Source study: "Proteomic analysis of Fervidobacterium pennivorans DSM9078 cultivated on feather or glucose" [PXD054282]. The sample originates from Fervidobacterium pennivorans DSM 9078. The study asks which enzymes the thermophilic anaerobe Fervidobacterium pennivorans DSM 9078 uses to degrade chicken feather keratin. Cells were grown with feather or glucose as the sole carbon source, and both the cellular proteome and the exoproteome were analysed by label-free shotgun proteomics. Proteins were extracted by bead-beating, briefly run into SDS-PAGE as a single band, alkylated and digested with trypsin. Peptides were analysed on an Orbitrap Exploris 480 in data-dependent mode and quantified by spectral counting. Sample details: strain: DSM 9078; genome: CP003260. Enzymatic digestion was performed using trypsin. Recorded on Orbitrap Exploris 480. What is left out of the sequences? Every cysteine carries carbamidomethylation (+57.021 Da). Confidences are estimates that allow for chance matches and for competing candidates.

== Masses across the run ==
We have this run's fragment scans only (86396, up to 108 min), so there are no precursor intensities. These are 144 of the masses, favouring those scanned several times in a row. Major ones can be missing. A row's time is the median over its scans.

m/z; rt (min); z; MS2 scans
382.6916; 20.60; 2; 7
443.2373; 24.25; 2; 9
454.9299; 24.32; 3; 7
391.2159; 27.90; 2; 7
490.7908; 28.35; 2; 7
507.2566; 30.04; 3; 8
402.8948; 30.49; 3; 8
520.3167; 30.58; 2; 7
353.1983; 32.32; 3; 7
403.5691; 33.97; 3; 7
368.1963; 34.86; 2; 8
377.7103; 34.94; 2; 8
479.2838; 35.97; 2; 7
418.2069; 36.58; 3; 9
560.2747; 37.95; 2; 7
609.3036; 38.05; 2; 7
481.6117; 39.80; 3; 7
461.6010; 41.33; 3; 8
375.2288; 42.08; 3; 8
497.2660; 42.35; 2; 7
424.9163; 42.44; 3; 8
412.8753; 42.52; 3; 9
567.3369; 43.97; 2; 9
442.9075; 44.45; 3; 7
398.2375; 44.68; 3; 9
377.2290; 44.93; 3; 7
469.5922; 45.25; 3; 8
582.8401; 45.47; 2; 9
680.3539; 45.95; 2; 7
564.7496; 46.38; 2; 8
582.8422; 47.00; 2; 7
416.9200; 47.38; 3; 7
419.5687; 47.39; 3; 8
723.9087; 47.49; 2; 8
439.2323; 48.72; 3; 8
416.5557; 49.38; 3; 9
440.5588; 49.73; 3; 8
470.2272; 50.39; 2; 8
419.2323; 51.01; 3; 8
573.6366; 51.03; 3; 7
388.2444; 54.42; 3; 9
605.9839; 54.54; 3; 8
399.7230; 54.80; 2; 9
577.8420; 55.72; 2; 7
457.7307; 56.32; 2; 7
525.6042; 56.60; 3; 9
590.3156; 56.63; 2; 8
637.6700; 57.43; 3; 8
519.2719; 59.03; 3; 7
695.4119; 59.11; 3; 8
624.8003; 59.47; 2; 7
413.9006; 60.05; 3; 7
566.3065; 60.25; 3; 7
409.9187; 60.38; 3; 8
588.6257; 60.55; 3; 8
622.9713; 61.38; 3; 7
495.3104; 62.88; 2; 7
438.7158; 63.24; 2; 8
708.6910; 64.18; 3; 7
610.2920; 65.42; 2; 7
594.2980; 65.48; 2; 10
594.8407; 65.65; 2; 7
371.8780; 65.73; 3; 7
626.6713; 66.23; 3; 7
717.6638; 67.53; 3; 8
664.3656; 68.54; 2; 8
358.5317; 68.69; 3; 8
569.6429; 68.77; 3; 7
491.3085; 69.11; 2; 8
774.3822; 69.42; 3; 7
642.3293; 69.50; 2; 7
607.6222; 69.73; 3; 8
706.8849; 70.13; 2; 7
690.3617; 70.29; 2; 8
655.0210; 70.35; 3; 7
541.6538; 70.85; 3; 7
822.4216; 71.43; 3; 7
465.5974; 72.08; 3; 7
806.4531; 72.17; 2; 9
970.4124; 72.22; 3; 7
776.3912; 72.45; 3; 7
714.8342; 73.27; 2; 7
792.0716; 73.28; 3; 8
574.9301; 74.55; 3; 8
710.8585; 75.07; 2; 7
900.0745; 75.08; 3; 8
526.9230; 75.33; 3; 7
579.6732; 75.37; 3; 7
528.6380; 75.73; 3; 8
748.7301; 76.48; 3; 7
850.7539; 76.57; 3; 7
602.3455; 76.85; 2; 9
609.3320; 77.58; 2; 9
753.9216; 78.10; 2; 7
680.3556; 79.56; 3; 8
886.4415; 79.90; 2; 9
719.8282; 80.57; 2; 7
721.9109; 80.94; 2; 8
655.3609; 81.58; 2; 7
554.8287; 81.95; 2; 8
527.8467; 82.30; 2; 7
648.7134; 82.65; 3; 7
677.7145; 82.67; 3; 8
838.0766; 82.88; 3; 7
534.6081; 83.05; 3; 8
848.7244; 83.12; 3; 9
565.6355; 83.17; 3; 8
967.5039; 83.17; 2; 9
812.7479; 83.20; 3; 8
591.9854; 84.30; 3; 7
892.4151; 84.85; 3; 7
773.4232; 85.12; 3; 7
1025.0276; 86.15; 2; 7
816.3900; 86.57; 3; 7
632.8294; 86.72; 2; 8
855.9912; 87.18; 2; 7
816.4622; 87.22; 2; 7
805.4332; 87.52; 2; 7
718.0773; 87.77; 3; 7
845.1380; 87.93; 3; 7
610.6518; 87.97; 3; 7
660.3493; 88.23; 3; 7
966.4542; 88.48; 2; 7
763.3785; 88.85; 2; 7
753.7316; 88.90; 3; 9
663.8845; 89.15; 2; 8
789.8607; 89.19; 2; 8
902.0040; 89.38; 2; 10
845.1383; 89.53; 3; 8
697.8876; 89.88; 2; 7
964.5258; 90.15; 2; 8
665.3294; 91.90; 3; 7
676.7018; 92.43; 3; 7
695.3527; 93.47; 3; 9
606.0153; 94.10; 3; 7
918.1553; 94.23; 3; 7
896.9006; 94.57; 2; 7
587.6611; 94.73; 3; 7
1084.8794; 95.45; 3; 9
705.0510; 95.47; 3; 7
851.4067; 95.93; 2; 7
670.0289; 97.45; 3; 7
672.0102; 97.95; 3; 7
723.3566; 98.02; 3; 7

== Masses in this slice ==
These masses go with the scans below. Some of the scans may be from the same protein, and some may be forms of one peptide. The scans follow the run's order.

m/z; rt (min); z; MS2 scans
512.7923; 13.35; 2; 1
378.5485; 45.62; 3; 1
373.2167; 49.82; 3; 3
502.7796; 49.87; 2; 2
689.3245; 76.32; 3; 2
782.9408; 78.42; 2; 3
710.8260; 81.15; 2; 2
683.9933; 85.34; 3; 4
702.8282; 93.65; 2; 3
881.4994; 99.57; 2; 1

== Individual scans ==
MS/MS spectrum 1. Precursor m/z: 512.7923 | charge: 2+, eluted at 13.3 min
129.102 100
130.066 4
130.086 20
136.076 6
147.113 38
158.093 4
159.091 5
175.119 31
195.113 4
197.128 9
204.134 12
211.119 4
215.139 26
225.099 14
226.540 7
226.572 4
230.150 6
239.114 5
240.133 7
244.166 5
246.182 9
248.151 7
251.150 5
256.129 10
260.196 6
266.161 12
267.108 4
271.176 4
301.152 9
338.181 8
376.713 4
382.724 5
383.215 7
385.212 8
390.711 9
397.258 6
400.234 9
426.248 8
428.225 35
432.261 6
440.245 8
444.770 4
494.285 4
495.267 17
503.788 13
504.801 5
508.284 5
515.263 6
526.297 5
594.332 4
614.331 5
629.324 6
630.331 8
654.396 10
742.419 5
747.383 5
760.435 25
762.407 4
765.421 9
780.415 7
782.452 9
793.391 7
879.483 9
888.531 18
Fragment matches:
| m/z | ion |
|---|---|
| 147.113 | y_1 |
| 260.196 | y_2 |
| 397.258 | y_3 |
| 526.297 | y_4 |
| 654.396 | y_5 |
| 782.452 | y_6 |
| 129.102 | y_1-H2O |
| 130.086 | y_1-NH3 |
| 508.284 | y_4-H2O |
| 765.421 | y_6-NH3 |
| 382.724 | y_6-H2O++ |
| 383.215 | y_6-NH3++ |
| 747.383 | b_6-H2O |
| 215.139 | a_2 |
| 503.788 | parent-H2O++ |
Interpretation: EIQKEHLK
Estimated probability: 99%

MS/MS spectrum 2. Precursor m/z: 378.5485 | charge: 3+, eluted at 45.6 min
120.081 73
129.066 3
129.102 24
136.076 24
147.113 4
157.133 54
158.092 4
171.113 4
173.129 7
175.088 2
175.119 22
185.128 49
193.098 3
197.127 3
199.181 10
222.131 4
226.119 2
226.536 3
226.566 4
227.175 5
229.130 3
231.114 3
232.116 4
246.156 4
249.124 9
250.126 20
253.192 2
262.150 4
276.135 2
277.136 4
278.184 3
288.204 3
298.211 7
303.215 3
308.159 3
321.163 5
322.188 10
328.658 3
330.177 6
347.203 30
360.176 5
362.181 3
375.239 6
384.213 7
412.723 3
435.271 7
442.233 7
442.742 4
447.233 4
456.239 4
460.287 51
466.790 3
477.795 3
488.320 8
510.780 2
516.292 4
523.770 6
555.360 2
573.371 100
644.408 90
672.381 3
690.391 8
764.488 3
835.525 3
Fragment matches:
| m/z | ion |
|---|---|
| 175.119 | y_1 |
| 262.150 | y_2 |
| 375.239 | y_3 |
| 488.320 | y_4 |
| 690.391 | y_5 |
| 510.780 | y_8++ |
| 158.092 | y_1-NH3 |
| 672.381 | y_5-H2O |
| 173.129 | a_2 |
Interpretation: LSDKW[Oxidation]ILSR
Estimated probability: 40%

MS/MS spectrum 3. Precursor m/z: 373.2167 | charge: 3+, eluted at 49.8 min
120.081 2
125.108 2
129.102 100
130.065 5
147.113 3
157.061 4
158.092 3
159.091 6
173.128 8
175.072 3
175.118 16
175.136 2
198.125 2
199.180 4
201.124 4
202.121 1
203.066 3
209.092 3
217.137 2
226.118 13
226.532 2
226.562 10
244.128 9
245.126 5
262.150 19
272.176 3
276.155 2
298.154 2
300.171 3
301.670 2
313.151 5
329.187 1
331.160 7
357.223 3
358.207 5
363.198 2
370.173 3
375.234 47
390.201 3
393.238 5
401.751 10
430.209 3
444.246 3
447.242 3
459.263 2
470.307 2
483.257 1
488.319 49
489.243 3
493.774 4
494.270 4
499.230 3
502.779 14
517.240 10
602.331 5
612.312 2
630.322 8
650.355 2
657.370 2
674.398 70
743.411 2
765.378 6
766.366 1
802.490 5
Fragment matches:
| m/z | ion |
|---|---|
| 175.118 | y_1 |
| 262.150 | y_2 |
| 375.234 | y_3 |
| 488.319 | y_4 |
| 674.398 | y_5 |
| 802.490 | y_6 |
| 401.751 | y_6++ |
| 459.263 | y_7++ |
| 502.779 | y_8++ |
| 201.124 | b_2 |
| 444.246 | b_4 |
| 630.322 | b_5 |
| 743.411 | b_6 |
| 158.092 | y_1-NH3 |
| 245.126 | y_2-NH3 |
| 357.223 | y_3-H2O |
| 358.207 | y_3-NH3 |
| 470.307 | y_4-H2O |
| 657.370 | y_5-NH3 |
| 329.187 | y_5-NH3++ |
| 393.238 | y_6-NH3++ |
| 493.774 | y_8-H2O++ |
| 494.270 | y_8-NH3++ |
| 612.312 | b_5-H2O |
| 363.198 | b_6-H2O++ |
| 173.128 | a_2 |
| 602.331 | a_5 |
| 175.072 | int(SD-CO) |
| 203.066 | int(SD) |
| 244.128 | int(DK) |
| 272.176 | int(WI-CO) |
| 300.171 | int(WI) |
| 313.151 | int(SDK-H2O) |
| 331.160 | int(SDK) |
| 430.209 | int(DKW) |
| 517.240 | int(SDKW) |
| 159.091 | immonium W |
Interpretation: LSDKWILSR
Estimated probability: 99%

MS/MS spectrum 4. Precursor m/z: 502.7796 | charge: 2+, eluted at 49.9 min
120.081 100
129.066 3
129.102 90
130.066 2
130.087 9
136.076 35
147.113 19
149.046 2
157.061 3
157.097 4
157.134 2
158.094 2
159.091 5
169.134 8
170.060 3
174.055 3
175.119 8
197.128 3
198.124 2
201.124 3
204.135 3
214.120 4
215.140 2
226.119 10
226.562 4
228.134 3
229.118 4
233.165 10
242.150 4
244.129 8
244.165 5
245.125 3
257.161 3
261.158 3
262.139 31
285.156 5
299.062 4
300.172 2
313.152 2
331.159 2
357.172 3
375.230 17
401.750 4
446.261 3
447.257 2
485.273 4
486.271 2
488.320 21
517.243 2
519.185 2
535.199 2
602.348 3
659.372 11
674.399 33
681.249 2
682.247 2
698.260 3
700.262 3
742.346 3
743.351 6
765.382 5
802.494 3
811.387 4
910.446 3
Compared with scan 3, the neutral mass is about 113.08 Da lighter. Shared peaks include scan 3's y_1, y_4, y_5, y_6 and y_6++. Moved by the same mass: scan 3's b_4 to 331.159 (b_3 here), b_5 to 517.243 (b_4 here).
Fragment matches:
| m/z | ion |
|---|---|
| 175.119 | y_1 |
| 488.320 | y_4 |
| 674.399 | y_5 |
| 802.494 | y_6 |
| 401.750 | y_6++ |
| 331.159 | b_3 |
| 517.243 | b_4 |
| 158.094 | y_1-NH3 |
| 245.125 | y_2-NH3 |
| 313.152 | b_3-H2O |
| 159.091 | immonium W |
Interpretation: SDKWILSR
Estimated probability: 98%

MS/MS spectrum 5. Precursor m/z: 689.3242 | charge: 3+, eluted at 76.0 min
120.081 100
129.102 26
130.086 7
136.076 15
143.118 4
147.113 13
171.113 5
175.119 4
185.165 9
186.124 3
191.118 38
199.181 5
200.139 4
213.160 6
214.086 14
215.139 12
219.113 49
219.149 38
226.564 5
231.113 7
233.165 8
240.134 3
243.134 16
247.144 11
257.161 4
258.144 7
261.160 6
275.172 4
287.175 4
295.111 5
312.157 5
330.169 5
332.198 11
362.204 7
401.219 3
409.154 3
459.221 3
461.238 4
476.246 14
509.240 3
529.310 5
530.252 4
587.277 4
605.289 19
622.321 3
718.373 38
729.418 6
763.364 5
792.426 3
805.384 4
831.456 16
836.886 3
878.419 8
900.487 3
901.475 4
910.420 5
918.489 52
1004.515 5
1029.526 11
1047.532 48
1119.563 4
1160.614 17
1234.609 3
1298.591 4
Fragment matches:
| m/z | ion |
|---|---|
| 147.113 | y_1 |
| 275.172 | y_2 |
| 792.426 | y_6 |
| 461.238 | y_7++ |
| 1298.591 | y_10 |
| 763.364 | y_12++ |
| 836.886 | y_13++ |
| 910.420 | y_14++ |
| 247.144 | b_2 |
| 129.102 | y_1-H2O |
| 130.086 | y_1-NH3 |
| 257.161 | y_2-H2O |
| 258.144 | y_2-NH3 |
| 1119.563 | y_9-CH4SO |
| 878.419 | y_14-CH4SO++ |
| 219.149 | a_2 |
| 409.154 | int(FM[Oxidation]N) |
| 120.081 | immonium F |
Interpretation: FVFM[Oxidation]NLDDFEKM[Oxidation]EIQK
Estimated probability: 99%
Looks chimeric with: AFIESILENGGTK/2 at m/z 689.86, with b_2 219.113, b_3 332.198, y_4 362.204, y_5 476.246, y_6 605.289, y_7 718.373, y_8 831.456, y_9 918.489, y_10 1047.532, y_11 1160.614

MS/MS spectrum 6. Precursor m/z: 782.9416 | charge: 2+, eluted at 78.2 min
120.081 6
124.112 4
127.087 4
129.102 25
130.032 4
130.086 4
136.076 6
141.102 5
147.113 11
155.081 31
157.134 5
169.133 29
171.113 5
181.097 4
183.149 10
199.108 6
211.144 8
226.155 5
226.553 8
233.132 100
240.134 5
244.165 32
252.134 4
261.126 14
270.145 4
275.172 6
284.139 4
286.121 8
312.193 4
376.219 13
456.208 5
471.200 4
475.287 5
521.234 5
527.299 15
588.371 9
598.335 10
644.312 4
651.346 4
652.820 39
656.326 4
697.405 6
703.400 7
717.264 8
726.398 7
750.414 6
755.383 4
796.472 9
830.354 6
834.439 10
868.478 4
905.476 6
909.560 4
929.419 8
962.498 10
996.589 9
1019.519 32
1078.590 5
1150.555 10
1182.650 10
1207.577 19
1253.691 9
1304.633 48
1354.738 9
Fragment matches:
| m/z | ion |
|---|---|
| 147.113 | y_1 |
| 244.165 | y_2 |
| 527.299 | y_4 |
| 598.335 | y_5 |
| 697.405 | y_6 |
| 796.472 | y_7 |
| 909.560 | y_8 |
| 996.589 | y_9 |
| 1182.650 | y_11 |
| 1253.691 | y_12 |
| 1354.738 | y_13 |
| 726.398 | y_14++ |
| 211.144 | b_2 |
| 312.193 | b_3 |
| 656.326 | b_7 |
| 868.478 | b_9 |
| 129.102 | y_1-H2O |
| 130.086 | y_1-NH3 |
| 226.155 | y_2-H2O |
| 183.149 | a_2 |
| 252.134 | int(PTA-H2O) |
| 270.145 | int(PTA) |
| 456.208 | int(PTAGE) |
Interpretation: LPTAGESIVVAPWPK
Estimated probability: 99%
Looks chimeric with: M[Oxidation]IPGMGGAMDLVTGAK/2 at m/z 782.88, with b_2 261.126, y_3 275.172, y_4 376.219, y_5 475.287, y_6 588.371, y_7 703.400, y_8 834.439, y_9 905.476, y_10 962.498, y_11 1019.519, y_12 1150.555, y_13 1207.577, y_14 1304.633

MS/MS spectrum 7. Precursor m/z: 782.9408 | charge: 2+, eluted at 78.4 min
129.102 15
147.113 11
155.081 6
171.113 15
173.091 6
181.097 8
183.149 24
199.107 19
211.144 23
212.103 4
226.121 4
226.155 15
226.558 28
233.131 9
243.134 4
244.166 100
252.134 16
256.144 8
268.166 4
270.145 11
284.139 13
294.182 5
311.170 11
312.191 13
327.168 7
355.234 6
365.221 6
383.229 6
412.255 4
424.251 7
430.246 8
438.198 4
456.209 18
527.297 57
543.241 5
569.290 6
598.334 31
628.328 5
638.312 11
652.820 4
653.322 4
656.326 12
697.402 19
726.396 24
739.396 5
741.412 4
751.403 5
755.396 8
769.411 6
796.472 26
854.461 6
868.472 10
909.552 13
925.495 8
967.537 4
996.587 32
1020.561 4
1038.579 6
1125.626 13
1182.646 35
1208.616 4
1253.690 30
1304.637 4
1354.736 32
Same precursor as scan 6 and at about the same time. Shared peaks include that scan's y_6, y_7, y_8, y_9, y_11, y_12, y_13 and y_14++.
Fragment matches:
| m/z | ion |
|---|---|
| 147.113 | y_1 |
| 244.166 | y_2 |
| 430.246 | y_3 |
| 527.297 | y_4 |
| 598.334 | y_5 |
| 697.402 | y_6 |
| 796.472 | y_7 |
| 909.552 | y_8 |
| 996.587 | y_9 |
| 1125.626 | y_10 |
| 1182.646 | y_11 |
| 1253.690 | y_12 |
| 1354.736 | y_13 |
| 726.396 | y_14++ |
| 211.144 | b_2 |
| 312.191 | b_3 |
| 383.229 | b_4 |
| 569.290 | b_6 |
| 656.326 | b_7 |
| 769.411 | b_8 |
| 868.472 | b_9 |
| 967.537 | b_10 |
| 1038.579 | b_11 |
| 129.102 | y_1-H2O |
| 226.155 | y_2-H2O |
| 294.182 | b_3-H2O |
| 365.221 | b_4-H2O |
| 638.312 | b_7-H2O |
| 751.403 | b_8-H2O |
| 1020.561 | b_11-H2O |
| 183.149 | a_2 |
| 355.234 | a_4 |
| 628.328 | a_7 |
| 741.412 | a_8 |
| 155.081 | int(TA-H2O) |
| 171.113 | int(VA) |
| 173.091 | int(TA) |
| 181.097 | int(PT-H2O) |
| 199.107 | int(PT) |
| 252.134 | int(PTA-H2O) |
| 256.144 | int(PW-CO) |
| 268.166 | int(VAP) |
| 270.145 | int(PTA) |
| 284.139 | int(PW) |
| 327.168 | int(PTAG) |
| 456.209 | int(PTAGE) |
| 543.241 | int(PTAGES) |
Interpretation: LPTAGESIVVAPWPK
Estimated probability: 99%

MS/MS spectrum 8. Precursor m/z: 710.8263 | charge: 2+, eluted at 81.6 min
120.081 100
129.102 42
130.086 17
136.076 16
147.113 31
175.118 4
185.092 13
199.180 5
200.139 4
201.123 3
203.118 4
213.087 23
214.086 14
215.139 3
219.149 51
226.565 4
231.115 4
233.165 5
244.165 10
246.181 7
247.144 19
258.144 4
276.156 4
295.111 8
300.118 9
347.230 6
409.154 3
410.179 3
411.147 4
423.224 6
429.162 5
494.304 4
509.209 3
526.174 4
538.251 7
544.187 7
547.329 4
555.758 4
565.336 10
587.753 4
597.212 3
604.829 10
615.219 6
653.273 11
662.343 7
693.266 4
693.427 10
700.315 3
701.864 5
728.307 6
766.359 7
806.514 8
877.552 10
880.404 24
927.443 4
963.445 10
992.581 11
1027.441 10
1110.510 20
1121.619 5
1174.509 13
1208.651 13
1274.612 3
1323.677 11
Compared with scan 5, this peptide measures about 645.31 Da lighter. The peaks in common include scan 5's b_2 and y_1. Shifted by that mass, divided by the ion's charge: scan 5's y_10 to 653.273 (y_5 here), y_14++ to 587.753 (y_9++ here).
Fragment matches:
| m/z | ion |
|---|---|
| 147.113 | y_1 |
| 276.156 | y_2 |
| 423.224 | y_3 |
| 538.251 | y_4 |
| 653.273 | y_5 |
| 766.359 | y_6 |
| 880.404 | y_7 |
| 1027.441 | y_8 |
| 1174.509 | y_9 |
| 587.753 | y_9++ |
| 247.144 | b_2 |
| 129.102 | y_1-H2O |
| 130.086 | y_1-NH3 |
| 258.144 | y_2-H2O |
| 963.445 | y_8-CH4SO |
| 1110.510 | y_9-CH4SO |
| 555.758 | y_9-CH4SO++ |
| 219.149 | a_2 |
| 295.111 | int(FM[Oxidation]) |
| 409.154 | int(FM[Oxidation]N) |
| 120.081 | immonium F |
Interpretation: FVFM[Oxidation]NLDDFEK
Estimated probability: 99%

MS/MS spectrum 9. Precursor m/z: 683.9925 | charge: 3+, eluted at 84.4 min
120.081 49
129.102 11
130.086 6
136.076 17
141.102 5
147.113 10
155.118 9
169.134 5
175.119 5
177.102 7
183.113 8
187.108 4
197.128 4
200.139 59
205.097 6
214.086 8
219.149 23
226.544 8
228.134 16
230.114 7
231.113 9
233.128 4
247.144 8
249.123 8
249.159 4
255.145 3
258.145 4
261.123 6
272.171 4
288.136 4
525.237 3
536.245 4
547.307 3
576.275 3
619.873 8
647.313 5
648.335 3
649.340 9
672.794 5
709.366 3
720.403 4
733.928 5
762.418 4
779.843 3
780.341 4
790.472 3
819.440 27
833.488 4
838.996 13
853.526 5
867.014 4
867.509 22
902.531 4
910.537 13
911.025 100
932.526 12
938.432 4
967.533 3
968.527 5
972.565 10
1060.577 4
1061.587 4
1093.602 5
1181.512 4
Fragment matches:
| m/z | ion |
|---|---|
| 147.113 | y_1 |
| 648.335 | y_5 |
| 247.144 | b_2 |
| 129.102 | y_1-H2O |
| 130.086 | y_1-NH3 |
| 258.145 | y_2-NH3 |
| 219.149 | a_2 |
| 120.081 | immonium F |
Interpretation: FVFM[Oxidation]NLDDFEKMEIQK
Estimated probability: 50%
Close rivals: FVFMNLDDFEKM[Oxidation]EIQK, probability 10%
The doubt is over which residue is modified.

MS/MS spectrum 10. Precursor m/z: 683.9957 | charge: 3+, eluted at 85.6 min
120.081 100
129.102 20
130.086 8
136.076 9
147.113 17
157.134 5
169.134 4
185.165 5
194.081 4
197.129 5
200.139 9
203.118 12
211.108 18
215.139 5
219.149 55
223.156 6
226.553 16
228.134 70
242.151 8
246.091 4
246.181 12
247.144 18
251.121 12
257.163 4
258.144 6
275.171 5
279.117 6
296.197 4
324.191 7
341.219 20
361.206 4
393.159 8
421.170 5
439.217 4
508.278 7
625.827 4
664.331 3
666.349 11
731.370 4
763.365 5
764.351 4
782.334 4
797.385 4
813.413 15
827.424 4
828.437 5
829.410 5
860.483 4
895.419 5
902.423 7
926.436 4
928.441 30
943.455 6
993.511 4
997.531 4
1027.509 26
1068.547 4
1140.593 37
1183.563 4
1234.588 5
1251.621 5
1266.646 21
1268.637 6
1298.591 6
Against scan 5, this peptide measures about 15.99 Da lighter. Shared peaks include that scan's b_2, y_1, y_2, y_10 and y_12++. Shifted by that mass, divided by the ion's charge: that scan's y_14++ to 902.423.
Fragment matches:
| m/z | ion |
|---|---|
| 147.113 | y_1 |
| 275.171 | y_2 |
| 664.331 | y_5 |
| 1068.547 | y_8 |
| 1183.563 | y_9 |
| 1298.591 | y_10 |
| 763.365 | y_12++ |
| 902.423 | y_14++ |
| 247.144 | b_2 |
| 129.102 | y_1-H2O |
| 130.086 | y_1-NH3 |
| 257.163 | y_2-H2O |
| 258.144 | y_2-NH3 |
| 1234.588 | y_10-CH4SO |
| 731.370 | y_12-CH4SO++ |
| 219.149 | a_2 |
| 393.159 | int(FMN) |
| 120.081 | immonium F |
Interpretation: FVFMNLDDFEKM[Oxidation]EIQK
Estimated probability: 99%

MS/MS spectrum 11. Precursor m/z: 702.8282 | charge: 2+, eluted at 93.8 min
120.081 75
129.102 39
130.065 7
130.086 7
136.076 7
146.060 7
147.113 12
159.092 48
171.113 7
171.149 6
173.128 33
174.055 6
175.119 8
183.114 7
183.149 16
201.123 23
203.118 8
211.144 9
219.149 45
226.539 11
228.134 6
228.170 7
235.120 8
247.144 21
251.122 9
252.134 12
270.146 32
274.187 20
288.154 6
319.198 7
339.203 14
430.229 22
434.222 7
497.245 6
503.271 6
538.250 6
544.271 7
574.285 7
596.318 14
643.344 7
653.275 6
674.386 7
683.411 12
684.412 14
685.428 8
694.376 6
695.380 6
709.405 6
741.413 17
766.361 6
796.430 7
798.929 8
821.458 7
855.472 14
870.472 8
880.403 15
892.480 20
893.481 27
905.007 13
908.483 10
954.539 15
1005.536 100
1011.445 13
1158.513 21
Compared with scan 8, this peptide measures about 16.00 Da lighter. Shared peaks include that scan's b_2, y_1, y_4, y_5, y_6 and y_7. Moved by the same mass: that scan's y_8 to 1011.445, y_9 to 1158.513.
Fragment matches:
| m/z | ion |
|---|---|
| 147.113 | y_1 |
| 538.250 | y_4 |
| 653.275 | y_5 |
| 766.361 | y_6 |
| 880.403 | y_7 |
| 1011.445 | y_8 |
| 1158.513 | y_9 |
| 247.144 | b_2 |
| 129.102 | y_1-H2O |
| 130.086 | y_1-NH3 |
| 219.149 | a_2 |
| 120.081 | immonium F |
Interpretation: FVFMNLDDFEK
Estimated probability: 99%

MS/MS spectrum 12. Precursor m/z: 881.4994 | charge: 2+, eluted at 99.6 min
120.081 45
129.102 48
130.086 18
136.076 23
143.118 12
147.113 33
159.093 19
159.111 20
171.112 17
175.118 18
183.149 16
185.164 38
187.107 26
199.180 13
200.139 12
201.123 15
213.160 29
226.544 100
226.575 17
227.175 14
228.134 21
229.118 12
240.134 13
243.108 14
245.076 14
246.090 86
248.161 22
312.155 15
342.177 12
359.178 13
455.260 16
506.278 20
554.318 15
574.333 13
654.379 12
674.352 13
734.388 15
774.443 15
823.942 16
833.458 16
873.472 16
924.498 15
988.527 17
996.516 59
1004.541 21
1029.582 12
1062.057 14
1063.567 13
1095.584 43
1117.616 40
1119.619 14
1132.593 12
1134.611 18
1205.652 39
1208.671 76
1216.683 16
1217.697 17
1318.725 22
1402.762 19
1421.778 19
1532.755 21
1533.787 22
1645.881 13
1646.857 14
Fragment matches:
| m/z | ion |
|---|---|
| 175.118 | y_1 |
| 506.278 | y_4 |
| 734.388 | y_6 |
| 833.458 | y_7 |
| 996.516 | y_8 |
| 1095.584 | y_9 |
| 1208.671 | y_10 |
| 654.379 | y_11++ |
| 1421.778 | y_12 |
| 213.160 | b_2 |
| 455.260 | b_4 |
| 185.164 | a_2 |
| 342.177 | int(VQN) |
| 136.076 | immonium Y |
Interpretation: IVQNVLVYVLDMSLR
Estimated probability: 99%

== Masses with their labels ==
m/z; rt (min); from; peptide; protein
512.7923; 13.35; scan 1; EIQKEHLK; valS
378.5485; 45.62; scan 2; LSDKW[Oxidation]ILSR (only a guess); valS, if the peptide is right
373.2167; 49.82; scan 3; LSDKWILSR; valS
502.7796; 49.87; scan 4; SDKWILSR; valS
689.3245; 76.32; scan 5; FVFM[Oxidation]NLDDFEKM[Oxidation]EIQK; valS
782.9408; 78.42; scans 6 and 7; LPTAGESIVVAPWPK; valS
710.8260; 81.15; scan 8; FVFM[Oxidation]NLDDFEK; valS
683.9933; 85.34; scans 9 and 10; FVFMNLDDFEKM[Oxidation]EIQK; valS
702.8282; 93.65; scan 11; FVFMNLDDFEK; valS
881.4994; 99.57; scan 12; IVQNVLVYVLDMSLR; valS

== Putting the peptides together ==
- Scans 1, 3, 4, 5, 6, 7, 8, 10, 11 and 12: 7 peptides of Valine--tRNA ligase (valS, H9UBI1). These scans cover residues 581-609, 660-674 and 691-705 of its 867 residues. Scans 2 and 9 may belong here too.